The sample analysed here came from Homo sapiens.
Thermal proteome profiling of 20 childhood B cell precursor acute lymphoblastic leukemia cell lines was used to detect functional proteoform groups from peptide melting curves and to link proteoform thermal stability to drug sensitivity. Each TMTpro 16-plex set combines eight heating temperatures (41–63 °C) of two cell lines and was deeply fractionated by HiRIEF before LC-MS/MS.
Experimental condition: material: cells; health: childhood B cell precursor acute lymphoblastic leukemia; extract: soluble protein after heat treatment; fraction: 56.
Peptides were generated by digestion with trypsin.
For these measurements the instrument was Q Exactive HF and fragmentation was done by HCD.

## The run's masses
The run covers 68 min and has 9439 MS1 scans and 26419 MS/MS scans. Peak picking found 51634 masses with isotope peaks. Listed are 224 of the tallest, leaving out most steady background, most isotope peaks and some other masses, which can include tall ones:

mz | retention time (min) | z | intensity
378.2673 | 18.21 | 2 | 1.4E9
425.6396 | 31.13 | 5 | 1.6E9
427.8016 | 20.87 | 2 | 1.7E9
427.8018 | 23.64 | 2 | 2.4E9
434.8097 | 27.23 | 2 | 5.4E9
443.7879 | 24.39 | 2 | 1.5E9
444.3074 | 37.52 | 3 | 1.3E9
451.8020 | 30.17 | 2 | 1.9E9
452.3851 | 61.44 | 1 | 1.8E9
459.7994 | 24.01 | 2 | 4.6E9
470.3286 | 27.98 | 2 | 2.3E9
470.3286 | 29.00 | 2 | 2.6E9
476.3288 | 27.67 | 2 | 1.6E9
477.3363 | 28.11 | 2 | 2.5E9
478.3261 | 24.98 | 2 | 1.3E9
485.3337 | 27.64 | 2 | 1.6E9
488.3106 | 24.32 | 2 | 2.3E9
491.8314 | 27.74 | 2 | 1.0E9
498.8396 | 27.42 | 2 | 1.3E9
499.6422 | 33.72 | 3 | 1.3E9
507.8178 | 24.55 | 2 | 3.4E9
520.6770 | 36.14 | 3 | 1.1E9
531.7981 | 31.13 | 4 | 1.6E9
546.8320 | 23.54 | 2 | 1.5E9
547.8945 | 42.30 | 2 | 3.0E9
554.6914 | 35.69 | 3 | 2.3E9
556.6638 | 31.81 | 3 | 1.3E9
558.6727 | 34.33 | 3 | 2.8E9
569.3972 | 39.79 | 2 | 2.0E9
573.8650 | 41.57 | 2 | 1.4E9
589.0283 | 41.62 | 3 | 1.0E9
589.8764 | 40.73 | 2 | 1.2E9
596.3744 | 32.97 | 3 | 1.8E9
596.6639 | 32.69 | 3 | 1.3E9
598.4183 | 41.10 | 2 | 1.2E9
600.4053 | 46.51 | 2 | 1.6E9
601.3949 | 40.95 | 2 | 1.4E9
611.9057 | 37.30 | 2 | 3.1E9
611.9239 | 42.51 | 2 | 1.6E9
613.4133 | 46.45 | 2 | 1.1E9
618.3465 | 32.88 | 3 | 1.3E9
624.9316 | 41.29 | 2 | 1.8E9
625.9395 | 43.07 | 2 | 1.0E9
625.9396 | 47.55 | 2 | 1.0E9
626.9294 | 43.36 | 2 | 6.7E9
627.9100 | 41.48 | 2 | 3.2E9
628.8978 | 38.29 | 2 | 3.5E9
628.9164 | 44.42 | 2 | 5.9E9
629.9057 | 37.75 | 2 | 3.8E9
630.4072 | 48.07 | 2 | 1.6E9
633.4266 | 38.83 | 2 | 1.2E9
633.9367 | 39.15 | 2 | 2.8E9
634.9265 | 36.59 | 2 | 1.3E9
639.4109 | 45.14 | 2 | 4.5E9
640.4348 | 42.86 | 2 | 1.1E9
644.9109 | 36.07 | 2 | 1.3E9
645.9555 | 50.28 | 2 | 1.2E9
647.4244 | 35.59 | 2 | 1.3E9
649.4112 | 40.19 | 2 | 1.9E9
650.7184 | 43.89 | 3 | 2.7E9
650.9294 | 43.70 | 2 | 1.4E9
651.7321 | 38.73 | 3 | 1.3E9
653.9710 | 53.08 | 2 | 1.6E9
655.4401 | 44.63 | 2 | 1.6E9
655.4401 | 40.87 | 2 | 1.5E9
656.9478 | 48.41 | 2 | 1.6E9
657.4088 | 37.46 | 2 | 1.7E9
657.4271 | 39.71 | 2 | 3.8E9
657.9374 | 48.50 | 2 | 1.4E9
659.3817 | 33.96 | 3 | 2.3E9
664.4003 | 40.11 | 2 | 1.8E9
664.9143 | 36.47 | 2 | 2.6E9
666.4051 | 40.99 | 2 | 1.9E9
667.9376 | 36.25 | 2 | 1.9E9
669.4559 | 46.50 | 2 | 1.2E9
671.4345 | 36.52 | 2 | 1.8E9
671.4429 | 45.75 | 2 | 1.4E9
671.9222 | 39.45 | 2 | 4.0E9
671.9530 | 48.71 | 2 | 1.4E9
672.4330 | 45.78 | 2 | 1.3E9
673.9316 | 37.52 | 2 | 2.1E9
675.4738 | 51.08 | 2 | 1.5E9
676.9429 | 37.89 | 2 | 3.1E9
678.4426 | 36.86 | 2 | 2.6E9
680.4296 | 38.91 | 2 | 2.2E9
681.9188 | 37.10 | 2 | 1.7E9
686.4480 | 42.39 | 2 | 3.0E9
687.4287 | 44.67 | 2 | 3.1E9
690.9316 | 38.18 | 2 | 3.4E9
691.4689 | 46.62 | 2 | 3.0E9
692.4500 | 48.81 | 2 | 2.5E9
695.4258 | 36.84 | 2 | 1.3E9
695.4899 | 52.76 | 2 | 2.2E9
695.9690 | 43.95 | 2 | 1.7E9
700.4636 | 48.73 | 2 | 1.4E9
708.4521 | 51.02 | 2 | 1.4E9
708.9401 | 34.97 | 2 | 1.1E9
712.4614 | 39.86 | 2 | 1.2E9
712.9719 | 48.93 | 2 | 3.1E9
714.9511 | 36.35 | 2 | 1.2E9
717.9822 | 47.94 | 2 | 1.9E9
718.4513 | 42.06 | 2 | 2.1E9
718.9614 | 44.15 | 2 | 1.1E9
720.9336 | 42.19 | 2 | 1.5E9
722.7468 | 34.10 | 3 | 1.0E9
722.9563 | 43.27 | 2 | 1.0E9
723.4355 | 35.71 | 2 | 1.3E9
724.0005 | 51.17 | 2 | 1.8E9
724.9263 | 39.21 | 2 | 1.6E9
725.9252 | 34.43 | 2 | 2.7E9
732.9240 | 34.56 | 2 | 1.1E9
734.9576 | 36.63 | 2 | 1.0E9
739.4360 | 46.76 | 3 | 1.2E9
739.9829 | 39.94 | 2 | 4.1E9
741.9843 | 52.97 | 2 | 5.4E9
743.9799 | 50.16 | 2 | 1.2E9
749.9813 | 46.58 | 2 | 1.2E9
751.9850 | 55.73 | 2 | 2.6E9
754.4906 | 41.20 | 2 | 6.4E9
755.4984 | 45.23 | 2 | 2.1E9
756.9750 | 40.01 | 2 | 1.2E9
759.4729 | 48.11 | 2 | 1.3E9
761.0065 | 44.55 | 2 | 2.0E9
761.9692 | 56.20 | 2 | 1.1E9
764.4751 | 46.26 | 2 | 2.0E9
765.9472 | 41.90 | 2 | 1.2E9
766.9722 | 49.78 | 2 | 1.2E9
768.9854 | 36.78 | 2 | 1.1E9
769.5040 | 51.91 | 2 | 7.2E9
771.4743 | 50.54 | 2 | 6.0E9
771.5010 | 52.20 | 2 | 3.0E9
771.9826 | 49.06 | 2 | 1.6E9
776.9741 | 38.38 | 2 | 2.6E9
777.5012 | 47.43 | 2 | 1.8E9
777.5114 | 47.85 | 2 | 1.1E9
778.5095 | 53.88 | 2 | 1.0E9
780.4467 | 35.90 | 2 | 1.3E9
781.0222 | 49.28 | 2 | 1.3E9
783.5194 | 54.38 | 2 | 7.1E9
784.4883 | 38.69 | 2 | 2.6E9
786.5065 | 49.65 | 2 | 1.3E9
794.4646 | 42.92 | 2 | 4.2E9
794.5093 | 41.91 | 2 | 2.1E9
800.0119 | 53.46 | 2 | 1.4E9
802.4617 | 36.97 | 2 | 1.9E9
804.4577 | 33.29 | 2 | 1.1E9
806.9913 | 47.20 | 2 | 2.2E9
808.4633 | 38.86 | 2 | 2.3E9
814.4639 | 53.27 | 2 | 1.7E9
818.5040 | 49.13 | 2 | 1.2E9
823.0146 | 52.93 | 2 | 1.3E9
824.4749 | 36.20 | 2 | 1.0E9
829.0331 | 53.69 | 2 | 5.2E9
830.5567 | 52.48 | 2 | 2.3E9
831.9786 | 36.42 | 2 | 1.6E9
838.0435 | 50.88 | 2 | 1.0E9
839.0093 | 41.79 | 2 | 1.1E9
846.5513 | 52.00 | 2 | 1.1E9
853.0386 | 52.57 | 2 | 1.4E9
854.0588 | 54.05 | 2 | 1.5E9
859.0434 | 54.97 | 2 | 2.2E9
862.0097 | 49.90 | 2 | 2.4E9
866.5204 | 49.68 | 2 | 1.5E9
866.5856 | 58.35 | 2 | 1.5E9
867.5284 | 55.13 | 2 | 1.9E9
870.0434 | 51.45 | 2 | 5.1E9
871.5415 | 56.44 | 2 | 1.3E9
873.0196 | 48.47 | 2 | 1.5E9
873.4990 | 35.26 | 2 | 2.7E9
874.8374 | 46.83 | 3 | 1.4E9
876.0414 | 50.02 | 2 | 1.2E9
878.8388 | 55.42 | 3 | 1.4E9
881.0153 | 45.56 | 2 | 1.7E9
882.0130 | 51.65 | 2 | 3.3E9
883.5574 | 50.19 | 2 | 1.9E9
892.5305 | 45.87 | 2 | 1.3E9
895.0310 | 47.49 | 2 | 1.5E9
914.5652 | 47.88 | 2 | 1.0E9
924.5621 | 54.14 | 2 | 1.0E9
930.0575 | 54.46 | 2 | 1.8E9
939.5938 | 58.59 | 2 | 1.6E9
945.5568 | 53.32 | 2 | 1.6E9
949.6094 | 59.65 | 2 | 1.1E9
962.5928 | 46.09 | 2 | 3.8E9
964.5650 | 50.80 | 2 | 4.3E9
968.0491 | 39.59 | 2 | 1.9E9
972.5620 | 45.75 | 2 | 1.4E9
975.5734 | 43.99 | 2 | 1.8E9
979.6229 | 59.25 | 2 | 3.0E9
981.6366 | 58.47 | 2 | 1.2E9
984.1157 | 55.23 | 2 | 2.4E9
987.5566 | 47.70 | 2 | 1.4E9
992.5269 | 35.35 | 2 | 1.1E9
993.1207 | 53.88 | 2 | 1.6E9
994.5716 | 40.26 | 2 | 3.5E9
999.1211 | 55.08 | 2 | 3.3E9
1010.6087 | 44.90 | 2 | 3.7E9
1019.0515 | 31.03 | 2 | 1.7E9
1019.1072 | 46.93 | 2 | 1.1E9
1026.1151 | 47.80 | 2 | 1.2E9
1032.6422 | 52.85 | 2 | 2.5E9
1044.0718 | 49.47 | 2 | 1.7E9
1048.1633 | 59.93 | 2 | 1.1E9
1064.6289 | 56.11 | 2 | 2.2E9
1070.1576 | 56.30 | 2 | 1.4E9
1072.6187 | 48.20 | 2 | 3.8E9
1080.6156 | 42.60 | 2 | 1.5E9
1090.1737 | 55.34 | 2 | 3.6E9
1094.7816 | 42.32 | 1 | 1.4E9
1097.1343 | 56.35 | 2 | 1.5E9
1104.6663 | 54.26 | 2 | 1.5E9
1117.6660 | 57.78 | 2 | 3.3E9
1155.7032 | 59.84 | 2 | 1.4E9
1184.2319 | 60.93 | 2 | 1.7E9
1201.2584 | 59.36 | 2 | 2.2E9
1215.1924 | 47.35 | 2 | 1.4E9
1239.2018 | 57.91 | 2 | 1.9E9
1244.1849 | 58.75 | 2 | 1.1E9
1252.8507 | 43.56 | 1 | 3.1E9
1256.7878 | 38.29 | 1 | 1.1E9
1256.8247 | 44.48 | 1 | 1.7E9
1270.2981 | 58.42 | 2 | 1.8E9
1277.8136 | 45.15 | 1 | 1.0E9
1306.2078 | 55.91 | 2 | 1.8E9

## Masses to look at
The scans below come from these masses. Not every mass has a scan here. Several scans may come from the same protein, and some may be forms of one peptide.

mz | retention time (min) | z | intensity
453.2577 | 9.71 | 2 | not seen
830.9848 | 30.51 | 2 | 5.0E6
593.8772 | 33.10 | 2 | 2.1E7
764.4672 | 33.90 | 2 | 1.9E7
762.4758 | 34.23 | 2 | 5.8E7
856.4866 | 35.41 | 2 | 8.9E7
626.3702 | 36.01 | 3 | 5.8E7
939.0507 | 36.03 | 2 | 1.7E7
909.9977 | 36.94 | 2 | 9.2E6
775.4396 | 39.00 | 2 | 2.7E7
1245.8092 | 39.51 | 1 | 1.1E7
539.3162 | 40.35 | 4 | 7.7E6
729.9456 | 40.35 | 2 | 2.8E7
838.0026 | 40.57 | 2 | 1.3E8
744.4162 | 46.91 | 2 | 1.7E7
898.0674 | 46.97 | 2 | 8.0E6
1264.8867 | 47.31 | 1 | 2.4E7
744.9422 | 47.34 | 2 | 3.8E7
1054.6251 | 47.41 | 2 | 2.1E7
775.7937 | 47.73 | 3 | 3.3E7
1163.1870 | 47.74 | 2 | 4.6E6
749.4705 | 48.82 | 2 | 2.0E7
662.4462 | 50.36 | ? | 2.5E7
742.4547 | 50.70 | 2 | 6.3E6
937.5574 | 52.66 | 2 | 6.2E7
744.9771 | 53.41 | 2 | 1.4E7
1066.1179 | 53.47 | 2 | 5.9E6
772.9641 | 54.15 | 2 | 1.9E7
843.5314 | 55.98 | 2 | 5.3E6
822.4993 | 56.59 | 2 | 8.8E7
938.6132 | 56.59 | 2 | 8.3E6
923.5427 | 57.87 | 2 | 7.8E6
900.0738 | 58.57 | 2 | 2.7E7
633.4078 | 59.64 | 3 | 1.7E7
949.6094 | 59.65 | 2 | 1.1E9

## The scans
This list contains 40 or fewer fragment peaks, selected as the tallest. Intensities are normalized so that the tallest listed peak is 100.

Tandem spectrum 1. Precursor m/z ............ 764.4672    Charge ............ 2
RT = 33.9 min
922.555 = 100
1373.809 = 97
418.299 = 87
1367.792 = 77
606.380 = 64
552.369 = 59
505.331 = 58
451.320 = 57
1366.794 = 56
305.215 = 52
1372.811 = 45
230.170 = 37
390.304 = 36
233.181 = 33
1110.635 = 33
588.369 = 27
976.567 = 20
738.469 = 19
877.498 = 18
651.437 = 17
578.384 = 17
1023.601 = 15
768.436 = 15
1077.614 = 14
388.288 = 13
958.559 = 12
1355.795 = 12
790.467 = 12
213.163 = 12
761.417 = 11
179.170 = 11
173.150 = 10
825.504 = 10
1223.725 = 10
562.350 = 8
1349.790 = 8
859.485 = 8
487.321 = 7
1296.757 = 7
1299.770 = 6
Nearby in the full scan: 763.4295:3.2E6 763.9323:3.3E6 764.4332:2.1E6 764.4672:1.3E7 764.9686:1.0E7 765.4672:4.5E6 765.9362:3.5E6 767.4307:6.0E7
Assignments: 451.320 = y1, 552.369 = y2, 651.437 = y3, 738.469 = y4, 825.504 = y5, 922.555 = y6, 1023.601 = y7, 1110.635 = y8, 418.299 = b1, 505.331 = b2, 606.380 = b3, 790.467 = b5, 877.498 = b6, 976.567 = b7, 1077.614 = b8, 487.321 = b2-18, 588.369 = b3-18, 859.485 = b6-18, 958.559 = b7-18, 390.304 = a1, 578.384 = a3, 305.215 = intact tag
Best candidate: [+304.2071]-LSTPSSVTK[+304.2071]
Certainty: 99%
From: Zinc finger CCCH-type antiviral protein 1 (ZC3HAV1, Q7Z2W4)

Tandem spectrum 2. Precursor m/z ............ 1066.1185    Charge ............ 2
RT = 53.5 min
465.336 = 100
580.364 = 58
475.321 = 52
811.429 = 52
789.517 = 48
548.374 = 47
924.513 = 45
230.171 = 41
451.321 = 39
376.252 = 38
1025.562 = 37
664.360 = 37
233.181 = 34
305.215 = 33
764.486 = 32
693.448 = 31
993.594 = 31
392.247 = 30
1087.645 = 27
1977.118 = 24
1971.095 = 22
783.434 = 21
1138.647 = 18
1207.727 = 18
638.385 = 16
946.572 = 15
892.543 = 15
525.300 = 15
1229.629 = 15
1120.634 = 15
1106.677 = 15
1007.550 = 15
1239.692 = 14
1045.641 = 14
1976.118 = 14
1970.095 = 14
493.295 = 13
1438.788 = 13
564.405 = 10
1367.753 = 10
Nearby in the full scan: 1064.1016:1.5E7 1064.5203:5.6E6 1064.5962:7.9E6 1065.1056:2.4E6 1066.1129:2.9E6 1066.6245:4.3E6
Assignments: nothing assigned
Best candidate: unidentified

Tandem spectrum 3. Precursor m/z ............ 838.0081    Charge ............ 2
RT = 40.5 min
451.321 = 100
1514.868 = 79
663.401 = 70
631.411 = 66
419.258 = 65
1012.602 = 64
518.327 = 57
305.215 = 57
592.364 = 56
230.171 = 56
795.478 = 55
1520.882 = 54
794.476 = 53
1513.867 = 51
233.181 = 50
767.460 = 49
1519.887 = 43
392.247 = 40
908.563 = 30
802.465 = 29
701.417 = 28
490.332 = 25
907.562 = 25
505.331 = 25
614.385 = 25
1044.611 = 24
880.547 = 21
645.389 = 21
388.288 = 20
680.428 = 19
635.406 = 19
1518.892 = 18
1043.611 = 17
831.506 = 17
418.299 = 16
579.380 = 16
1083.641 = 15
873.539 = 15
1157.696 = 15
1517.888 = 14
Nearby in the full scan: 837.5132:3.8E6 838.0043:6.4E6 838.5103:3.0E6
Assignments: 451.321 = y1, 614.385 = y2, 701.417 = y3, 802.465 = y4, 1012.602 = y6, 1083.641 = y7, 392.247 = b1, 505.331 = b2, 592.364 = b3, 663.401 = b4, 873.539 = b6, 645.389 = b4-18, 1043.611 = b8-18, 635.406 = a4, 305.215 = intact tag
Best candidate: [+304.2071]-SLSAPLTSYK[+304.2071]
Certainty: 90%
From: Leucine--tRNA ligase, cytoplasmic (LARS1, Q9P2J5)

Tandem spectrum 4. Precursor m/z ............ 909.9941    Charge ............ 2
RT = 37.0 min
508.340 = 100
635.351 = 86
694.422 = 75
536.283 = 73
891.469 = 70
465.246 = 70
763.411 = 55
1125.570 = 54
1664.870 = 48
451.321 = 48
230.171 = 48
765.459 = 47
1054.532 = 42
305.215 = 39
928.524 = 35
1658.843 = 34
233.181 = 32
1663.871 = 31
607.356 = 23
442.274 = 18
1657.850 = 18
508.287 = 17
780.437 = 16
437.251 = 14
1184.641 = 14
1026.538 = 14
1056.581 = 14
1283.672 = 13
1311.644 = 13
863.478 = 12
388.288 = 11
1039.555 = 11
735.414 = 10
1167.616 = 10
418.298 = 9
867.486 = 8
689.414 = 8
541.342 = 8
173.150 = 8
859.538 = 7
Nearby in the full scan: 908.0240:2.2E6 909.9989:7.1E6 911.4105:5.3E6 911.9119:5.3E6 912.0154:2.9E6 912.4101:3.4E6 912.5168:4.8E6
Assignments: 451.321 = y1, 508.340 = y2, 694.422 = y3, 765.459 = y4, 928.524 = y5, 1056.581 = y6, 1184.641 = y7, 465.246 = b1, 536.283 = b2, 635.351 = b3, 763.411 = b4, 891.469 = b5, 1054.532 = b6, 1125.570 = b7, 1311.644 = b8, 1039.555 = y6-17, 1167.616 = y7-17, 437.251 = a1, 508.287 = a2, 607.356 = a3, 735.414 = a4, 863.478 = a5, 1026.538 = a6, 305.215 = intact tag
Best candidate: [+304.2071]-C[+57.0215]AVQQYAWGK[+304.2071]
Certainty: 99%
From: Mannose-6-phosphate isomerase (MPI, P34949)

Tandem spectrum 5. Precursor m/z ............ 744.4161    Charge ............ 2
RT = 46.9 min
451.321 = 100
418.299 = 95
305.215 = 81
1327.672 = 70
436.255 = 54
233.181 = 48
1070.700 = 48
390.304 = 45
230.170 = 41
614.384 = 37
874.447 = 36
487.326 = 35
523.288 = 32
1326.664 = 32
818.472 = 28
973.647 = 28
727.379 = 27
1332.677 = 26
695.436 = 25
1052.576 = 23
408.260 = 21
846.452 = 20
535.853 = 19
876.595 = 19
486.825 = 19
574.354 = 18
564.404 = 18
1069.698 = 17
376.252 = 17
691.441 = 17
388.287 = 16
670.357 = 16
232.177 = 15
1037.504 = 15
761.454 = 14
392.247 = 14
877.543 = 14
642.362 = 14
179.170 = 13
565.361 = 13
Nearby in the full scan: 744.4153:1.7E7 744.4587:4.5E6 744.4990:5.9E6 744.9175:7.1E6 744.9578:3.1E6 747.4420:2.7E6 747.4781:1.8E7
Assignments: 451.321 = y1, 614.384 = y2, 761.454 = y3, 818.472 = y4, 1052.576 = y6, 436.255 = b1, 523.288 = b2, 670.357 = b3, 727.379 = b4, 874.447 = b5, 1037.504 = b6, 408.260 = a1, 642.362 = a3, 846.452 = a5, 305.215 = intact tag
Best candidate: [+304.2071]-MSFGFYK[+304.2071]
Certainty: 99%
From: Uncharacterized protein KIAA0930 (KIAA0930, Q6ICG6)

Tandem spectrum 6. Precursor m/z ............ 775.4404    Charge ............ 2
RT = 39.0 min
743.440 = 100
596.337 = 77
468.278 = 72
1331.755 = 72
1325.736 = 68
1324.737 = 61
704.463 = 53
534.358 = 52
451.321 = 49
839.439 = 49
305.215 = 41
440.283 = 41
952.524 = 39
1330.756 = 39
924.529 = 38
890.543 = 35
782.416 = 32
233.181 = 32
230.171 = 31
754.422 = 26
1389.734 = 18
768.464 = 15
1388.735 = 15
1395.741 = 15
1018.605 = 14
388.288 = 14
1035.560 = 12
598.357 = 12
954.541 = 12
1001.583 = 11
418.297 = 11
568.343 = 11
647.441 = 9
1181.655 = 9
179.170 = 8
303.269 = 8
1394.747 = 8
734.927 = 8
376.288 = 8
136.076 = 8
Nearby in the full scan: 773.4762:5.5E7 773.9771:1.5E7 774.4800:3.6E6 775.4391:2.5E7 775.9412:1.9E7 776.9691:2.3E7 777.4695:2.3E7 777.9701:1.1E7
Assignments: 451.321 = y1, 598.357 = y2, 768.464 = y4, 954.541 = y5, 468.278 = b1, 596.337 = b2, 782.416 = b3, 839.439 = b4, 952.524 = b5, 534.358 = y2-64, 647.441 = y3-64, 704.463 = y4-64, 890.543 = y5-64, 1018.605 = y6-64, 1035.560 = b6-64, 440.283 = a1, 568.343 = a2, 754.422 = a3, 924.529 = a5, 743.440 = precursor-64(2+), 136.076 = imm Y, 305.215 = intact tag
Best candidate: [+304.2071]-YQWGIM[+15.9949]K[+304.2071]
Certainty: 99%
From: Leucine--tRNA ligase, cytoplasmic (LARS1, Q9P2J5)

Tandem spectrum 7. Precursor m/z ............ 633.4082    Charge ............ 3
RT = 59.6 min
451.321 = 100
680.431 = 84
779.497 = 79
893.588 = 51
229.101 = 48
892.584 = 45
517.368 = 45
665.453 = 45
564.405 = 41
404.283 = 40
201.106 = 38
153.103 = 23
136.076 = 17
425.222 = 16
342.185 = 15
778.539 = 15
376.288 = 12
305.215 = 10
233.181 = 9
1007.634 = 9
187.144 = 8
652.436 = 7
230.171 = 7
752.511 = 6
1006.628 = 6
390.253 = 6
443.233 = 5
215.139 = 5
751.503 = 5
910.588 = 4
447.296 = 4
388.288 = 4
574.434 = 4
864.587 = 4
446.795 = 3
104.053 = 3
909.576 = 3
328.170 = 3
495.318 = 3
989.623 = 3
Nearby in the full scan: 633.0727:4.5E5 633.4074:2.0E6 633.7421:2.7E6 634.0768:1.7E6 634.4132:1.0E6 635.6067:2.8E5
Assignments: 451.321 = y1, 564.405 = y2, 665.453 = y3, 778.539 = y4, 909.576 = y5, 1006.628 = y6, 404.283 = b1, 517.368 = b2, 680.431 = b3, 779.497 = b4, 892.584 = b5, 376.288 = a1, 652.436 = a3, 751.503 = a4, 864.587 = a5, 187.144 = internal LT-28, 201.106 = internal PM-28, 215.139 = internal LT, 229.101 = internal PM, 342.185 = internal LPM, 443.233 = internal PMLT, 104.053 = imm M, 136.076 = imm Y, 305.215 = intact tag, 893.588 = b5 M+1
Best candidate: [+304.2071]-VIYVLPMLTIK[+304.2071]
Certainty: 99%
From: Leucine--tRNA ligase, cytoplasmic (LARS1, Q9P2J5)

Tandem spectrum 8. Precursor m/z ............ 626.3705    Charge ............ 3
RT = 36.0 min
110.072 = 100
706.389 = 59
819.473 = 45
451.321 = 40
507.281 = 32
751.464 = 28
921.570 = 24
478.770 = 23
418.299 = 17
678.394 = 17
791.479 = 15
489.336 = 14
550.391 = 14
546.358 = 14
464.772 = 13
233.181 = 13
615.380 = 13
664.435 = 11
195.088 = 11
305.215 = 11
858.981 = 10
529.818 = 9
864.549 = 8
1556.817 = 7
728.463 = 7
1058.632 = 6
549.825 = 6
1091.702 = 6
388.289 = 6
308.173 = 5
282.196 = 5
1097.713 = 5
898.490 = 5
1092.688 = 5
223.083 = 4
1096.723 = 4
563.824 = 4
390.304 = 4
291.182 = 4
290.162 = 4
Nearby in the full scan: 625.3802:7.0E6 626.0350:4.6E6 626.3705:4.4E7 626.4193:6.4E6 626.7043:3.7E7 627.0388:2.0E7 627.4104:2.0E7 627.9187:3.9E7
Assignments: 451.321 = y1, 550.391 = y2, 664.435 = y3, 751.464 = y4, 864.549 = y5, 921.570 = y6, 1058.632 = y7, 529.818 = y7(2+), 418.299 = b1, 489.336 = b2, 546.358 = b3, 706.389 = b4, 819.473 = b5, 478.770 = b6(2+), 507.281 = b7(2+), 563.824 = b8(2+), 390.304 = a1, 678.394 = a4, 791.479 = a5, 195.088 = internal HG, 308.173 = internal IHG, 110.072 = imm H, 305.215 = intact tag
Best candidate: [+304.2071]-LAGC[+57.0215]IHGLSNVK[+304.2071]
Certainty: 99%
From: Isocitrate dehydrogenase [NADP], mitochondrial (IDH2, P48735)

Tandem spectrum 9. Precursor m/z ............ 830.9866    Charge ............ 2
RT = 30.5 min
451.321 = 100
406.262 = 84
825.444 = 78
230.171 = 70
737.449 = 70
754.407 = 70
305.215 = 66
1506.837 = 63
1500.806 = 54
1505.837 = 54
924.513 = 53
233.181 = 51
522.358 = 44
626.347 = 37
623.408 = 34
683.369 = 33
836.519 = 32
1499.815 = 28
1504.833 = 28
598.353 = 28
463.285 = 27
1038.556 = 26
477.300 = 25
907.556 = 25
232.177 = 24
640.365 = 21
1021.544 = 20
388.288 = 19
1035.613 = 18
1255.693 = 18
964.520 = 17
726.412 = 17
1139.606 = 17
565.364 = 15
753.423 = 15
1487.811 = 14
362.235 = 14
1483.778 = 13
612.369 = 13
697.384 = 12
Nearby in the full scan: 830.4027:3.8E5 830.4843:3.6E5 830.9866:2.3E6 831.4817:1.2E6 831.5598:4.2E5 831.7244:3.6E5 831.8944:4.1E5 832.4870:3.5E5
Assignments: 451.321 = y1, 522.358 = y2, 623.408 = y3, 737.449 = y4, 836.519 = y5, 907.556 = y6, 1035.613 = y8, 1255.693 = y10, 406.262 = b1, 463.285 = b2, 626.347 = b3, 683.369 = b4, 754.407 = b5, 825.444 = b6, 924.513 = b7, 1038.556 = b8, 1139.606 = b9, 598.353 = a3, 726.412 = a5, 305.215 = intact tag
Best candidate: [+304.2071]-TGYGAAVNTAK[+304.2071]
Certainty: 90%
From: Alcohol dehydrogenase class-3 (ADH5, P11766)

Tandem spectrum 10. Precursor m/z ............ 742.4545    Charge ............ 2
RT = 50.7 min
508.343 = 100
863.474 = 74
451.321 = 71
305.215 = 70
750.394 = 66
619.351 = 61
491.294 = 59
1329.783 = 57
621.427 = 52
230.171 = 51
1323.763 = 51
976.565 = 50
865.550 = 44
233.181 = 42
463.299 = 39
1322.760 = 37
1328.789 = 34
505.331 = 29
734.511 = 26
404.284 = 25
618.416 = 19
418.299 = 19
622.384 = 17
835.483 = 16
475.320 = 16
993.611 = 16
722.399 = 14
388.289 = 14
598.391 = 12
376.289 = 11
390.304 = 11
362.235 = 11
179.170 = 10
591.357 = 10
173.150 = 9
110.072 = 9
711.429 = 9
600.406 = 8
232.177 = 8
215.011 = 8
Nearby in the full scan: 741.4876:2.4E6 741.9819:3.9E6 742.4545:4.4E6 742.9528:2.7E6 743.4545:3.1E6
Assignments: 451.321 = y1, 508.343 = y2, 621.427 = y3, 734.511 = y4, 865.550 = y5, 993.611 = y6, 491.294 = b1, 619.351 = b2, 750.394 = b3, 863.474 = b4, 976.565 = b5, 463.299 = a1, 591.357 = a2, 722.399 = a3, 835.483 = a4, 305.215 = intact tag
Best candidate: [+304.2071]-WQMLIGK[+304.2071]
Certainty: 99%
From: Zinc finger CCCH-type antiviral protein 1 (ZC3HAV1, Q7Z2W4)

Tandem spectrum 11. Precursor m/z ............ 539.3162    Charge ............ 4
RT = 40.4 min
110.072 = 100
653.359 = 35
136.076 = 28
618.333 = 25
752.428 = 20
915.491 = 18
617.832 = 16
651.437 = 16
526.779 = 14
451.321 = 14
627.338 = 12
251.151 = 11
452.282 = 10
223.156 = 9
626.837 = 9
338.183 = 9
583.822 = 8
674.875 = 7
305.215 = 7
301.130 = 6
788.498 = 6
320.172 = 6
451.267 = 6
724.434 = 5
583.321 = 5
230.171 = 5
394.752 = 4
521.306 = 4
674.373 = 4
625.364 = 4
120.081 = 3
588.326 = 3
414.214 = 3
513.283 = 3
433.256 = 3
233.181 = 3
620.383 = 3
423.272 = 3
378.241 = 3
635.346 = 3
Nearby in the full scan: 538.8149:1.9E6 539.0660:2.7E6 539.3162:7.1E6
Assignments: 451.321 = y1, 651.437 = y3, 788.498 = y4, 394.752 = y4(2+), 452.282 = b1, 653.359 = b3, 752.428 = b4, 915.491 = b5, 526.779 = b6(2+), 583.321 = b7(2+), 626.837 = b8(2+), 521.306 = b2-18, 635.346 = b3-18, 617.832 = b8-18(2+), 674.373 = b9-18(2+), 625.364 = a3, 724.434 = a4, 223.156 = internal HL-28, 251.151 = internal HL, 301.130 = internal YH, 320.172 = internal HLS-18, 338.183 = internal HLS, 414.214 = internal YHL, 451.267 = internal HLSI, 513.283 = internal VYHL, 110.072 = imm H, 120.081 = imm F, 136.076 = imm Y, 305.215 = intact tag, 583.822 = b7(2+) M+1, 618.333 = b8-18(2+) M+1, 627.338 = b8(2+) M+1, 674.875 = b9-18(2+) M+1
Best candidate: [+304.2071]-FSNVYHLSIHISK[+304.2071] at M+1
Certainty: 99%
From: PITH domain-containing protein 1 (PITHD1, Q9GZP4)

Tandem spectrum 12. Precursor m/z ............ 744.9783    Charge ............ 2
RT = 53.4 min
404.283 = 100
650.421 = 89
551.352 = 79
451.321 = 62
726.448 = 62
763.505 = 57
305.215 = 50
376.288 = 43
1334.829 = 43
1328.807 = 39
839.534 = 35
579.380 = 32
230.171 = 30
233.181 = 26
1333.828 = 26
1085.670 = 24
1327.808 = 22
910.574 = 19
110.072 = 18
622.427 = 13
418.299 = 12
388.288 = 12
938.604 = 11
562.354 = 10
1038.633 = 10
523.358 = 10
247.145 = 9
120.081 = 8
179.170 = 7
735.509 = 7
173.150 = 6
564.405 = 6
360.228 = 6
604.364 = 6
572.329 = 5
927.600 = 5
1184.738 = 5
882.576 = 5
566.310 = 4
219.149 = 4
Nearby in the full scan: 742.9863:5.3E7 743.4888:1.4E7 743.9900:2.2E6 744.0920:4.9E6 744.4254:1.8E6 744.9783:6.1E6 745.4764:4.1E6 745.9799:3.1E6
Assignments: 451.321 = y1, 579.380 = y2, 726.448 = y3, 839.534 = y4, 938.604 = y5, 1085.670 = y6, 404.283 = b1, 551.352 = b2, 650.421 = b3, 763.505 = b4, 910.574 = b5, 1038.633 = b6, 562.354 = y2-17, 376.288 = a1, 523.358 = a2, 622.427 = a3, 735.509 = a4, 882.576 = a5, 219.149 = internal FV-28, 247.145 = internal FV, 360.228 = internal FVI, 120.081 = imm F, 305.215 = intact tag
Best candidate: [+304.2071]-VFVIFQK[+304.2071]
Certainty: 99%
From: Zinc finger CCCH-type antiviral protein 1 (ZC3HAV1, Q7Z2W4)

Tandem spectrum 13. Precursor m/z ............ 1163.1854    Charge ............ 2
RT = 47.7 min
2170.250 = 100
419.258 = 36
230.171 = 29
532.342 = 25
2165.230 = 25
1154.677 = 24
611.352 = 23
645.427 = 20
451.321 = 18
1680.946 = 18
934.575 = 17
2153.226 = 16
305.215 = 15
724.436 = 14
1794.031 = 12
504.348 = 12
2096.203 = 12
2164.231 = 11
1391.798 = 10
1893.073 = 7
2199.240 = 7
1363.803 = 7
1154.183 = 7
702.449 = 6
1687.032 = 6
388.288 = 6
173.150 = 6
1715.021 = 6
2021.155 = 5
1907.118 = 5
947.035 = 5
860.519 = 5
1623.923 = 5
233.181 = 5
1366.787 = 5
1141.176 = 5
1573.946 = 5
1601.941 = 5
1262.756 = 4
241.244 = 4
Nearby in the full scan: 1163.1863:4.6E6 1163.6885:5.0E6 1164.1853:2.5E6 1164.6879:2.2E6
Assignments: 451.321 = y1, 611.352 = y2, 724.436 = y3, 934.575 = y5, 1366.787 = y8, 1623.923 = y11, 1680.946 = y12, 1794.031 = y13, 1907.118 = y14, 419.258 = b1, 532.342 = b2, 645.427 = b3, 702.449 = b4, 860.519 = b6, 1262.756 = b9, 1391.798 = b10, 1601.941 = b12, 1715.021 = b13, 504.348 = a2, 1363.803 = a10, 1573.946 = a12, 1687.032 = a13, 1154.183 = precursor-18(2+), 1154.677 = precursor-17(2+), 305.215 = intact tag
Best candidate: [+304.2071]-NILGGTVFREPIIC[+57.0215]K[+304.2071]
Certainty: 99%
From: Isocitrate dehydrogenase [NADP], mitochondrial (IDH2, P48735)

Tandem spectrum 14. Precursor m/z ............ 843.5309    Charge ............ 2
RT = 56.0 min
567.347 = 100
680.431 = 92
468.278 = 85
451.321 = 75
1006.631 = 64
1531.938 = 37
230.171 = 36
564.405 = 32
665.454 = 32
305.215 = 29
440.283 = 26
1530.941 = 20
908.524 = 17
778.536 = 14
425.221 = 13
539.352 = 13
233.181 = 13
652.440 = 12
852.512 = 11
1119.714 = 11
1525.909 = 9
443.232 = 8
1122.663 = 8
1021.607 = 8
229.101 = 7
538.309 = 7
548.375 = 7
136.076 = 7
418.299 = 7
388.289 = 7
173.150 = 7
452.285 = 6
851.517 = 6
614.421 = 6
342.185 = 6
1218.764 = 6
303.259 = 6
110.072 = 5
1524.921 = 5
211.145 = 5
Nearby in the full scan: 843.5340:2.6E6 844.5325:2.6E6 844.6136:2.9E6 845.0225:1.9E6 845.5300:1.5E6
Against scan 7, the neutral mass is about 212.16 Da lighter. The peaks in common include scan 7's y1, y2, y3, y4 and y6. Moved by the same mass: scan 7's b3 to 468.278 (b1 here), b4 to 567.347 (b2 here), b5 to 680.431 (b3 here).
Assignments: 451.321 = y1, 564.405 = y2, 665.454 = y3, 778.536 = y4, 1006.631 = y6, 1119.714 = y7, 468.278 = b1, 567.347 = b2, 680.431 = b3, 908.524 = b5, 1021.607 = b6, 1122.663 = b7, 440.283 = a1, 539.352 = a2, 652.440 = a3, 211.145 = internal LP, 229.101 = internal PM, 342.185 = internal LPM, 443.232 = internal PMLT, 136.076 = imm Y, 305.215 = intact tag
Best candidate: [+304.2071]-YVLPMLTIK[+304.2071]
Certainty: 99%
From: Leucine--tRNA ligase, cytoplasmic (LARS1, Q9P2J5)

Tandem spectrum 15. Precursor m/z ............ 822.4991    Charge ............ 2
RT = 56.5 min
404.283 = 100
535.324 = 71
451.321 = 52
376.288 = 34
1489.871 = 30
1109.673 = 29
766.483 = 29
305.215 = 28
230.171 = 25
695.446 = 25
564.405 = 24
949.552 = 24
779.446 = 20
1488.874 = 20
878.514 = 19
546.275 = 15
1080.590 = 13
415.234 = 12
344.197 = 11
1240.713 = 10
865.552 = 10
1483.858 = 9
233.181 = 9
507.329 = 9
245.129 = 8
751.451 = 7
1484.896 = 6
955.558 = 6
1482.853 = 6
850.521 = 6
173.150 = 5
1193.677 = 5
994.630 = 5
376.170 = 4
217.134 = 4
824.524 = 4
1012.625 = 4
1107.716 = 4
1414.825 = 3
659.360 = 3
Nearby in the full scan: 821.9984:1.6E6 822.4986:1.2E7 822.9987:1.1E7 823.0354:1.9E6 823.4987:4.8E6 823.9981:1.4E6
Assignments: 451.321 = y1, 564.405 = y2, 695.446 = y3, 766.483 = y4, 865.552 = y5, 1012.625 = y6, 1109.673 = y7, 1240.713 = y8, 404.283 = b1, 535.324 = b2, 779.446 = b4, 878.514 = b5, 949.552 = b6, 1080.590 = b7, 1193.677 = b8, 376.288 = a1, 507.329 = a2, 751.451 = a4, 850.521 = a5, 217.134 = internal PF-28, 245.129 = internal PF, 344.197 = internal PFV, 376.170 = internal MPF, 415.234 = internal PFVA, 546.275 = internal PFVAM, 659.360 = internal PFVAMI, 305.215 = intact tag
Best candidate: [+304.2071]-VMPFVAMIK[+304.2071]
Certainty: 99%
From: Leucine--tRNA ligase, cytoplasmic (LARS1, Q9P2J5)

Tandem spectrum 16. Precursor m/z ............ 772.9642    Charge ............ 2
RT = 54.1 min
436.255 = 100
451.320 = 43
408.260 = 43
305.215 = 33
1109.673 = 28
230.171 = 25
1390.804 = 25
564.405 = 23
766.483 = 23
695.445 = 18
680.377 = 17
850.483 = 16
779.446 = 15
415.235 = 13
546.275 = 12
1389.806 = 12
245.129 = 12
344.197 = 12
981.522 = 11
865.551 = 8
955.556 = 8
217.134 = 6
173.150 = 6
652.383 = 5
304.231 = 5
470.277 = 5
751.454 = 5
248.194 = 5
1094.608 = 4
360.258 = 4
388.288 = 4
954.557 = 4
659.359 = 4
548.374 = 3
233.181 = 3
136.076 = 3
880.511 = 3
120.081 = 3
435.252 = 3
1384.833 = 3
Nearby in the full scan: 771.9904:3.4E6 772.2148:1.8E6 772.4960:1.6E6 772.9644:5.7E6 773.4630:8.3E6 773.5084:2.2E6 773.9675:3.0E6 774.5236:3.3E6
Relative to scan 15, the neutral mass is about 99.07 Da lighter. The peaks in common include scan 15's y1, y2, y3, y4, y5 and y7. Shifted by that mass: scan 15's b2 to 436.255 (b1 here), b4 to 680.377 (b3 here), b5 to 779.446 (b4 here), b6 to 850.483 (b5 here), b7 to 981.522 (b6 here).
Assignments: 451.320 = y1, 564.405 = y2, 695.445 = y3, 766.483 = y4, 865.551 = y5, 1109.673 = y7, 436.255 = b1, 680.377 = b3, 779.446 = b4, 850.483 = b5, 981.522 = b6, 1094.608 = b7, 408.260 = a1, 652.383 = a3, 751.454 = a4, 217.134 = internal PF-28, 245.129 = internal PF, 344.197 = internal PFV, 415.235 = internal PFVA, 546.275 = internal PFVAM, 659.359 = internal PFVAMI, 120.081 = imm F, 305.215 = intact tag
Best candidate: [+304.2071]-MPFVAMIK[+304.2071]
Certainty: 99%
From: Leucine--tRNA ligase, cytoplasmic (LARS1, Q9P2J5)

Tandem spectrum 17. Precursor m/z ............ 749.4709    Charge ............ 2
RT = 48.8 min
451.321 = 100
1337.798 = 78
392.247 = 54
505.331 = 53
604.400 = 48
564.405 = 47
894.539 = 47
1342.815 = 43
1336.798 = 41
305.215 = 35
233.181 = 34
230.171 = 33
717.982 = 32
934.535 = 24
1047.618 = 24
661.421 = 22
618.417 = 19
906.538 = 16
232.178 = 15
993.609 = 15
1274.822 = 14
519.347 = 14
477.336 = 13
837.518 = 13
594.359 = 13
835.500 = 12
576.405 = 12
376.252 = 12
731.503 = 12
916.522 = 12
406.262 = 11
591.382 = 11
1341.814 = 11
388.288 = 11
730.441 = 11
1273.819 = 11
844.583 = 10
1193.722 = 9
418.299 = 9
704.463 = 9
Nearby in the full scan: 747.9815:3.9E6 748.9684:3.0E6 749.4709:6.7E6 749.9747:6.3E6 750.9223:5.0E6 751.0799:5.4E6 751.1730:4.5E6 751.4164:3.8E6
Assignments: 451.321 = y1, 564.405 = y2, 837.518 = y4, 894.539 = y5, 993.609 = y6, 392.247 = b1, 505.331 = b2, 604.400 = b3, 661.421 = b4, 934.535 = b6, 1047.618 = b7, 730.441 = b5-18, 916.522 = b6-18, 477.336 = a2, 576.405 = a3, 906.538 = a6, 305.215 = intact tag
Best candidate: [+304.2071]-SLVGSWLK[+304.2071]
Certainty: 99%
From: Uncharacterized protein KIAA0930 (KIAA0930, Q6ICG6)

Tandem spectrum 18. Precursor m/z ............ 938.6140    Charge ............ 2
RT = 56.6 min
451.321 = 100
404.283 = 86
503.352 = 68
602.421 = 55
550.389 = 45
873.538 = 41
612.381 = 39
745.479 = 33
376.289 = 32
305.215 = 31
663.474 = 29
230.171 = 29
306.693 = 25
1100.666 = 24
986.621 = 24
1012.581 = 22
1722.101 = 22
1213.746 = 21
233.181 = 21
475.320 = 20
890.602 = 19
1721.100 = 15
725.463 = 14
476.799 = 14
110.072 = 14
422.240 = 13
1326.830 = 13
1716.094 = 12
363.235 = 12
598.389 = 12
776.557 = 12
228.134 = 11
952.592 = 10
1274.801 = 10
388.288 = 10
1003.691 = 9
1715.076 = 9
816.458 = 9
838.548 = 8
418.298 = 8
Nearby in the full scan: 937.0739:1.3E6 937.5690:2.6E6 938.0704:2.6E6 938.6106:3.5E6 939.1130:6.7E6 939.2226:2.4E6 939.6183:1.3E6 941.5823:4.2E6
Assignments: 451.321 = y1, 550.389 = y2, 663.474 = y3, 776.557 = y4, 890.602 = y5, 1003.691 = y6, 1274.801 = y8, 404.283 = b1, 503.352 = b2, 602.421 = b3, 745.479 = b4, 873.538 = b5, 986.621 = b6, 1100.666 = b7, 1213.746 = b8, 1326.830 = b9, 376.289 = a1, 228.134 = internal LN, 305.215 = intact tag
Best candidate: [+304.2071]-VVVE[+14.0157]QLNLLVK[+304.2071]
Certainty: 90%
From: Mannose-6-phosphate isomerase (MPI, P34949)

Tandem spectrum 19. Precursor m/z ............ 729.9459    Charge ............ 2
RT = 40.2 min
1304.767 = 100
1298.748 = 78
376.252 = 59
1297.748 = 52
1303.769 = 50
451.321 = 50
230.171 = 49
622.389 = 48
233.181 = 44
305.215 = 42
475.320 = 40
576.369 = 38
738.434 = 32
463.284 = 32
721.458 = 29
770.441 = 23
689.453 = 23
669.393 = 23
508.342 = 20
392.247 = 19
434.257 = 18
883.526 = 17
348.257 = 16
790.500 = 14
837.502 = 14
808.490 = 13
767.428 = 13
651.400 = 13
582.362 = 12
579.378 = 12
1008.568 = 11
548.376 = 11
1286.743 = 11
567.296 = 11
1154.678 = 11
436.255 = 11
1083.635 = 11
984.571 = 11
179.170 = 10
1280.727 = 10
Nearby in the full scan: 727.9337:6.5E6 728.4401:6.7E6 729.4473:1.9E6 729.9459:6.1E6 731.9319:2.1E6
Assignments: 451.321 = y1, 582.362 = y2, 669.393 = y3, 770.441 = y4, 883.526 = y5, 392.247 = b1, 463.284 = b2, 576.369 = b3, 689.453 = b4, 790.500 = b5, 1008.568 = b7, 548.376 = a3, 305.215 = intact tag
Best candidate: [+304.2071]-SAILTSMK[+304.2071]
Certainty: 99%
From: Serine/threonine-protein kinase SMG1 (SMG1, Q96Q15)

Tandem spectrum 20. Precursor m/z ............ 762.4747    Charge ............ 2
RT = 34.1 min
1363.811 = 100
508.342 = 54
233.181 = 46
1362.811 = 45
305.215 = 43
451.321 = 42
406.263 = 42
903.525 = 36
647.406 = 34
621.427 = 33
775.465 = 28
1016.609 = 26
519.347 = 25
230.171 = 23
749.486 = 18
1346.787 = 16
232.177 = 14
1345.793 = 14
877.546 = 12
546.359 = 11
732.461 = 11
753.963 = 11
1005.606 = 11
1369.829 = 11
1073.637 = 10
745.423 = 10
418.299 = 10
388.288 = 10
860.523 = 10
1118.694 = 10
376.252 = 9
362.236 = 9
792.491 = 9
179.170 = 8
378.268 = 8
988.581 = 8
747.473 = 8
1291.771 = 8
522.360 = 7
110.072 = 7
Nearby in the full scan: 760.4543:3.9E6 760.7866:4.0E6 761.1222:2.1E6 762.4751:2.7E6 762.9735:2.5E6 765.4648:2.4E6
Assignments: 451.321 = y1, 508.342 = y2, 621.427 = y3, 749.486 = y4, 877.546 = y5, 1005.606 = y6, 1118.694 = y7, 406.263 = b1, 519.347 = b2, 647.406 = b3, 775.465 = b4, 903.525 = b5, 1016.609 = b6, 1073.637 = b7, 732.461 = y4-17, 860.523 = y5-17, 988.581 = y6-17, 378.268 = a1, 747.473 = a4, 753.963 = precursor-17(2+), 305.215 = intact tag
Best candidate: [+304.2071]-TLQQQLGK[+304.2071]
Certainty: 99%
From: Capping protein-inhibiting regulator of actin dynamics (CRACD, Q6ZU35)

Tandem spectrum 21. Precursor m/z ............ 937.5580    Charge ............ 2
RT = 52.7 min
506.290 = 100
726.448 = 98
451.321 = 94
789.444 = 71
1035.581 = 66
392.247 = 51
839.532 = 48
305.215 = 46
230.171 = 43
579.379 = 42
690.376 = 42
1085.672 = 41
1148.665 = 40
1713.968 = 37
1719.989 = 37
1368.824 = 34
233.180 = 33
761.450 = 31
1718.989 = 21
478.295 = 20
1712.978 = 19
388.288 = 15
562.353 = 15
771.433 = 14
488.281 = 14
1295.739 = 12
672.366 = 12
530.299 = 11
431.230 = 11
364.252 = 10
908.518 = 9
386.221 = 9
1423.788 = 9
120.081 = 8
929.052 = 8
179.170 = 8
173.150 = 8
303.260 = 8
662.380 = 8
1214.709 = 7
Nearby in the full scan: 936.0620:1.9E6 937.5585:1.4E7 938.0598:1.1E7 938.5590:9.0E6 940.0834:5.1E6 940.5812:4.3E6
Compared with scan 12, the neutral mass is about 385.16 Da heavier. Shared peaks include that scan's y1, y2, y3, y4 and y6. Moved by the same mass: scan 12's b1 to 789.444 (b5 here), b3 to 1035.581 (b7 here), b4 to 1148.665 (b8 here), b5 to 1295.739 (b9 here), b6 to 1423.788 (b10 here).
Assignments: 451.321 = y1, 579.379 = y2, 726.448 = y3, 839.532 = y4, 1085.672 = y6, 1368.824 = y9, 392.247 = b1, 506.290 = b2, 690.376 = b4, 789.444 = b5, 1035.581 = b7, 1148.665 = b8, 1295.739 = b9, 1423.788 = b10, 562.353 = y2-17, 488.281 = b2-18, 672.366 = b4-18, 771.433 = b5-18, 364.252 = a1, 478.295 = a2, 662.380 = a4, 761.450 = a5, 929.052 = precursor-17(2+), 431.230 = internal PSVF, 530.299 = internal PSVFV, 120.081 = imm F, 305.215 = intact tag
Best candidate: [+304.2071]-SNPSVFVIFQK[+304.2071]
Certainty: 99%
From: Zinc finger CCCH-type antiviral protein 1 (ZC3HAV1, Q7Z2W4)

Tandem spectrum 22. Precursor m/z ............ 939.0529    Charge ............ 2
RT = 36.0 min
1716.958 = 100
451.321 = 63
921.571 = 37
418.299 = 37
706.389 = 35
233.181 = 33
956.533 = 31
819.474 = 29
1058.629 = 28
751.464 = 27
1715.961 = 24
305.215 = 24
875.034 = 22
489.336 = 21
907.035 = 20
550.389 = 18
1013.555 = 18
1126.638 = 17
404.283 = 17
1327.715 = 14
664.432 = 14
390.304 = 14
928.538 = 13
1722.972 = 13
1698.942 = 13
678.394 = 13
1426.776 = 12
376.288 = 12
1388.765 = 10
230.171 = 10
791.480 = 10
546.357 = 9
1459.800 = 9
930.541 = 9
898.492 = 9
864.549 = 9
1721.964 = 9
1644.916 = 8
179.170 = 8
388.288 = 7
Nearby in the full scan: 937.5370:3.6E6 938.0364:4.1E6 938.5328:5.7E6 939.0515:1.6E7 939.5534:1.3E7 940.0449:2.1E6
Same neutral mass as scan 8, in a different charge state and at about the same time. Recurring here: scan 8's b5, y1, y2, y3, y4, y5, y6 and y7.
Assignments: 451.321 = y1, 550.389 = y2, 664.432 = y3, 751.464 = y4, 864.549 = y5, 921.571 = y6, 1058.629 = y7, 1388.765 = y10, 1459.800 = y11, 418.299 = b1, 489.336 = b2, 546.357 = b3, 706.389 = b4, 819.474 = b5, 956.533 = b6, 1013.555 = b7, 1126.638 = b8, 1327.715 = b10, 1426.776 = b11, 390.304 = a1, 678.394 = a4, 791.480 = a5, 928.538 = a6, 930.541 = precursor-17(2+), 305.215 = intact tag
Best candidate: [+304.2071]-LAGC[+57.0215]IHGLSNVK[+304.2071]
Certainty: 99%
From: Isocitrate dehydrogenase [NADP], mitochondrial (IDH2, P48735)

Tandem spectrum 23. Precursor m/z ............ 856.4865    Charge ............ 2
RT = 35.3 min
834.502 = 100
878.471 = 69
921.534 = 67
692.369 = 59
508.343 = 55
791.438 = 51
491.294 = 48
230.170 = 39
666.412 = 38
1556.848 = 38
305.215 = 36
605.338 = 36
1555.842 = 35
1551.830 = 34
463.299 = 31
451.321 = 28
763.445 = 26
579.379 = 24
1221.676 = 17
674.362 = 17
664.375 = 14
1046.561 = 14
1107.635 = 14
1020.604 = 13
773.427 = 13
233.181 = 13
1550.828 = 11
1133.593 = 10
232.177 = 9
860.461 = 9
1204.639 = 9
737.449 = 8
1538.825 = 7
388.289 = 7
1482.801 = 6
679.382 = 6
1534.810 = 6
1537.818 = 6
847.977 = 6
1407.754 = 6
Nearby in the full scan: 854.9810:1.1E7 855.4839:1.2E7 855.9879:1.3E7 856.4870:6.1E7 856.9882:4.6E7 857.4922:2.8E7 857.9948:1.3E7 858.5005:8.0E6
Assignments: 451.321 = y1, 508.343 = y2, 579.379 = y3, 666.412 = y4, 737.449 = y5, 834.502 = y6, 921.534 = y7, 1020.604 = y8, 1107.635 = y9, 1221.676 = y10, 491.294 = b1, 605.338 = b2, 692.369 = b3, 791.438 = b4, 878.471 = b5, 1046.561 = b7, 1133.593 = b8, 1204.639 = b9, 674.362 = b3-18, 773.427 = b4-18, 860.461 = b5-18, 463.299 = a1, 664.375 = a3, 763.445 = a4, 847.977 = precursor-17(2+), 305.215 = intact tag
Best candidate: [+304.2071]-WNSVSPASAGK[+304.2071]
Certainty: 99%
From: Protein LYRIC (MTDH, Q86UE4)

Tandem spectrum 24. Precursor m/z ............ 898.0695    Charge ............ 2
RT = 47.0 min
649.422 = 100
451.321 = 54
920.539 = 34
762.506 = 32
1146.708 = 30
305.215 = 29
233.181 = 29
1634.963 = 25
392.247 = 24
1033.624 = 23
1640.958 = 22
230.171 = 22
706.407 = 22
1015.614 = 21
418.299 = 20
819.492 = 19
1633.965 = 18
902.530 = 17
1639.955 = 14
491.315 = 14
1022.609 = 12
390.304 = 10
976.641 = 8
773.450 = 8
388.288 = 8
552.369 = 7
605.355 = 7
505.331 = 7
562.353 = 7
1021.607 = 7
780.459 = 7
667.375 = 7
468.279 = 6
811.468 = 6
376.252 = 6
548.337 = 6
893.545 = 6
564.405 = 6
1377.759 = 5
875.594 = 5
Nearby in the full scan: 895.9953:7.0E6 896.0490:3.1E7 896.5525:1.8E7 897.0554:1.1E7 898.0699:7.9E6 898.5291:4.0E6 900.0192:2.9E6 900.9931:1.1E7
Assignments: 451.321 = y1, 552.369 = y2, 649.422 = y3, 762.506 = y4, 875.594 = y5, 976.641 = y6, 392.247 = b1, 491.315 = b2, 548.337 = b3, 605.355 = b4, 706.407 = b5, 819.492 = b6, 920.539 = b7, 1033.624 = b8, 1146.708 = b9, 902.530 = b7-18, 1015.614 = b8-18, 305.215 = intact tag
Best candidate: [+304.2071]-SVGGTITILPTK[+304.2071]
Certainty: 90%
From: Serine/threonine-protein kinase SMG1 (SMG1, Q96Q15)

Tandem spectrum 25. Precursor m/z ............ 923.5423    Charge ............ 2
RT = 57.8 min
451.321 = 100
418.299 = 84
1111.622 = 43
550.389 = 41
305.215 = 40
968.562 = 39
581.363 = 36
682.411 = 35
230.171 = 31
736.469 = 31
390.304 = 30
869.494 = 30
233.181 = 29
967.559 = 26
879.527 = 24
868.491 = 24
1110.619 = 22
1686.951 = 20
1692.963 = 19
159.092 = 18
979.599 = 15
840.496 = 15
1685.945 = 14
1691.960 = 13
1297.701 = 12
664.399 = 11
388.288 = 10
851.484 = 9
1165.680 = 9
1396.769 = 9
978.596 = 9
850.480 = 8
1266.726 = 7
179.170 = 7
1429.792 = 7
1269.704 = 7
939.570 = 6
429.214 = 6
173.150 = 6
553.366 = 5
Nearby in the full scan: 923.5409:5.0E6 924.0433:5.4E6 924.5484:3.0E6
Assignments: 451.321 = y1, 550.389 = y2, 736.469 = y3, 879.527 = y4, 978.596 = y5, 418.299 = b1, 581.363 = b2, 682.411 = b3, 868.491 = b4, 967.559 = b5, 1110.619 = b6, 664.399 = b3-18, 850.480 = b4-18, 390.304 = a1, 553.366 = a2, 840.496 = a4, 939.570 = a5, 429.214 = internal WVE[+14.0157], 159.092 = imm W, 305.215 = intact tag
Best candidate: [+304.2071]-LYTWVE[+14.0157]WVK[+304.2071]
Certainty: 90%
From: Leucine--tRNA ligase, cytoplasmic (LARS1, Q9P2J5)

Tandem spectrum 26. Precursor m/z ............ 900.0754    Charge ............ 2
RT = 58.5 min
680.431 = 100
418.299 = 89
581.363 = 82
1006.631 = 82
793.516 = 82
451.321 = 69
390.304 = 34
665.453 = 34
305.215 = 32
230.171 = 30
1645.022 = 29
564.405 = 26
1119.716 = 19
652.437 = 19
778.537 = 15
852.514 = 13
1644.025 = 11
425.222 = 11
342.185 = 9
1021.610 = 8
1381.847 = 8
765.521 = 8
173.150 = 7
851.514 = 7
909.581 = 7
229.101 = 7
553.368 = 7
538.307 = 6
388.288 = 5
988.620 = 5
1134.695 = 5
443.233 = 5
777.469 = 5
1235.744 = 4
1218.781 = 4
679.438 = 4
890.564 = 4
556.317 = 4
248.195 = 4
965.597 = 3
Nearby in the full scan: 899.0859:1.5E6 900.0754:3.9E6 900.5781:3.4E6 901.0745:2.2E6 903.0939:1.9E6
Against scan 7, this peptide measures about 99.07 Da lighter. Recurring here: that scan's y1, y2, y3, y4, y5 and y6. Moved by the same mass: that scan's b2 to 418.299 (b1 here), b3 to 581.363 (b2 here), b4 to 680.431 (b3 here), b5 to 793.516 (b4 here).
Assignments: 451.321 = y1, 564.405 = y2, 665.453 = y3, 778.537 = y4, 909.581 = y5, 1006.631 = y6, 1119.716 = y7, 1218.781 = y8, 1381.847 = y9, 418.299 = b1, 581.363 = b2, 680.431 = b3, 793.516 = b4, 890.564 = b5, 1021.610 = b6, 1134.695 = b7, 1235.744 = b8, 988.620 = y6-18, 390.304 = a1, 553.368 = a2, 652.437 = a3, 765.521 = a4, 229.101 = internal PM, 342.185 = internal LPM, 443.233 = internal PMLT, 556.317 = internal PMLTI, 305.215 = intact tag
Best candidate: [+304.2071]-IYVLPMLTIK[+304.2071]
Certainty: 99%
From: Leucine--tRNA ligase, cytoplasmic (LARS1, Q9P2J5)

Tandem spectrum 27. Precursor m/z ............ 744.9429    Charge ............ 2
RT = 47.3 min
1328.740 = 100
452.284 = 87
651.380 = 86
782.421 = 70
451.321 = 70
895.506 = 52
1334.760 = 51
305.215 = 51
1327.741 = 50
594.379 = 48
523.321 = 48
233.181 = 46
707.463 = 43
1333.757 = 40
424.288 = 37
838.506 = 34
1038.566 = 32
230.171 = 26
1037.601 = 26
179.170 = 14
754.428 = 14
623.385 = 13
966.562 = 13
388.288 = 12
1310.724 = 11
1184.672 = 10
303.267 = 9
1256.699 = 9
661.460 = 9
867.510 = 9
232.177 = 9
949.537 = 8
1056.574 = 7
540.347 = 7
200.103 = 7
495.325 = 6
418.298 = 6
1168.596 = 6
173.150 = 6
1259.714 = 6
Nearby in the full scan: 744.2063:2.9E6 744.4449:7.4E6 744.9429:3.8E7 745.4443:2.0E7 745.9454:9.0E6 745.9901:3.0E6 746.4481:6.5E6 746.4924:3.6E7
Assignments: 451.321 = y1, 594.379 = y2, 707.463 = y3, 838.506 = y4, 966.562 = y5, 1037.601 = y6, 452.284 = b1, 523.321 = b2, 651.380 = b3, 782.421 = b4, 895.506 = b5, 1038.566 = b6, 949.537 = y5-17, 424.288 = a1, 495.325 = a2, 623.385 = a3, 754.428 = a4, 867.510 = a5, 200.103 = internal AQ, 305.215 = intact tag
Best candidate: [+304.2071]-FAQMLE[+14.0157]K[+304.2071]
Certainty: 90%
From: Isocitrate dehydrogenase [NADP], mitochondrial (IDH2, P48735)

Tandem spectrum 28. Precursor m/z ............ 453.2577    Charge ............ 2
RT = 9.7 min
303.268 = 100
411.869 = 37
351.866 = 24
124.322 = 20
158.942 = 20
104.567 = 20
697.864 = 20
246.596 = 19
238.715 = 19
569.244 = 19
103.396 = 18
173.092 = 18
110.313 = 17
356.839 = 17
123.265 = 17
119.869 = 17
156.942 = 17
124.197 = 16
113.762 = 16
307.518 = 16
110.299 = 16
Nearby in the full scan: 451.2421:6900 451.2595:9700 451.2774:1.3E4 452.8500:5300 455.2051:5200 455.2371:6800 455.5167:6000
Assignments: nothing assigned
Best candidate: unassigned

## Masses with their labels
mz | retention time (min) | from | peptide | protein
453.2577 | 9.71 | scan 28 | not assigned | -
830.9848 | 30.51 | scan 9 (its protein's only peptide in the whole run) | [+304.2071]-TGYGAAVNTAK[+304.2071] | ADH5 (rests on one peptide)
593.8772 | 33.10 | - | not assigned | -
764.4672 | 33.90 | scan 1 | [+304.2071]-LSTPSSVTK[+304.2071] | ZC3HAV1
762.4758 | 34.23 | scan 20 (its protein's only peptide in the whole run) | [+304.2071]-TLQQQLGK[+304.2071] | CRACD (rests on one peptide)
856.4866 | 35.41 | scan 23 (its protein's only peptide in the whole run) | [+304.2071]-WNSVSPASAGK[+304.2071] | MTDH (rests on one peptide)
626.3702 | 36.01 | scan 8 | [+304.2071]-LAGC[+57.0215]IHGLSNVK[+304.2071] | IDH2
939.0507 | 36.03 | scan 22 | [+304.2071]-LAGC[+57.0215]IHGLSNVK[+304.2071] | IDH2
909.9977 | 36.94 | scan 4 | [+304.2071]-C[+57.0215]AVQQYAWGK[+304.2071] | MPI
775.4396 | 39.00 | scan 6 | [+304.2071]-YQWGIM[+15.9949]K[+304.2071] | LARS1
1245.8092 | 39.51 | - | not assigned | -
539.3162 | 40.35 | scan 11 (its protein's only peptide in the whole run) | [+304.2071]-FSNVYHLSIHISK[+304.2071] at M+1 | PITHD1 (rests on one peptide)
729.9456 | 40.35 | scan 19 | [+304.2071]-SAILTSMK[+304.2071] | SMG1
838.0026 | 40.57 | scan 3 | [+304.2071]-SLSAPLTSYK[+304.2071] | LARS1
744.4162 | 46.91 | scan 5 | [+304.2071]-MSFGFYK[+304.2071] | KIAA0930
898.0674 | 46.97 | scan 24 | [+304.2071]-SVGGTITILPTK[+304.2071] | SMG1
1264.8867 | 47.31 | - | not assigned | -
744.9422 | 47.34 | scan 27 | [+304.2071]-FAQMLE[+14.0157]K[+304.2071] | IDH2
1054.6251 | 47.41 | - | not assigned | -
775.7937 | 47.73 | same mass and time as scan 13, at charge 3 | [+304.2071]-NILGGTVFREPIIC[+57.0215]K[+304.2071] | IDH2
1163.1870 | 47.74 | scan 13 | [+304.2071]-NILGGTVFREPIIC[+57.0215]K[+304.2071] | IDH2
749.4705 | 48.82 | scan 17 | [+304.2071]-SLVGSWLK[+304.2071] | KIAA0930
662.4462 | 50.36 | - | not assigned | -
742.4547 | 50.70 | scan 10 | [+304.2071]-WQMLIGK[+304.2071] | ZC3HAV1
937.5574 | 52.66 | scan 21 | [+304.2071]-SNPSVFVIFQK[+304.2071] | ZC3HAV1
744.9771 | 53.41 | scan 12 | [+304.2071]-VFVIFQK[+304.2071] | ZC3HAV1
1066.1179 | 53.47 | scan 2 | not assigned | -
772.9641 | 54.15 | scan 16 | [+304.2071]-MPFVAMIK[+304.2071] | LARS1
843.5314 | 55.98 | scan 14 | [+304.2071]-YVLPMLTIK[+304.2071] | LARS1
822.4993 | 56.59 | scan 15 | [+304.2071]-VMPFVAMIK[+304.2071] | LARS1
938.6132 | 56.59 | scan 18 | [+304.2071]-VVVE[+14.0157]QLNLLVK[+304.2071] | MPI
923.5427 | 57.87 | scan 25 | [+304.2071]-LYTWVE[+14.0157]WVK[+304.2071] | LARS1
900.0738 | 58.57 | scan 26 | [+304.2071]-IYVLPMLTIK[+304.2071] | LARS1
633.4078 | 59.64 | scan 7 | [+304.2071]-VIYVLPMLTIK[+304.2071] | LARS1
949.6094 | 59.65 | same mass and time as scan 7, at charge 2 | [+304.2071]-VIYVLPMLTIK[+304.2071] | LARS1

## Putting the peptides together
- Scans 1, 10, 12 and 21: 4 peptides of Zinc finger CCCH-type antiviral protein 1 (ZC3HAV1, Q7Z2W4). These scans cover residues 538-544, 589-597 and 872-882 of its 902 residues.
- Scans 3, 6, 7, 14, 15, 16, 25 and 26: 8 peptides of Leucine--tRNA ligase, cytoplasmic (LARS1, Q9P2J5). These scans cover residues 156-162, 361-381, 767-775 and 989-997 of its 1176 residues.
- Scans 4 and 18: 2 peptides of Mannose-6-phosphate isomerase (MPI, P34949). These scans cover residues 11-20 and 208-218 of its 423 residues.
- Scans 5 and 17: 2 peptides of Uncharacterized protein KIAA0930 (KIAA0930, Q6ICG6). These scans cover residues 230-236 and 358-365 of its 404 residues.
- Scans 8, 13, 22 and 27: 3 peptides of Isocitrate dehydrogenase [NADP], mitochondrial (IDH2, P48735). These scans cover residues 141-155, 394-400 and 415-426 of its 452 residues.
- Scans 19 and 24: 2 peptides of Serine/threonine-protein kinase SMG1 (SMG1, Q96Q15). These scans cover residues 2123-2134 and 3223-3230 of its 3661 residues.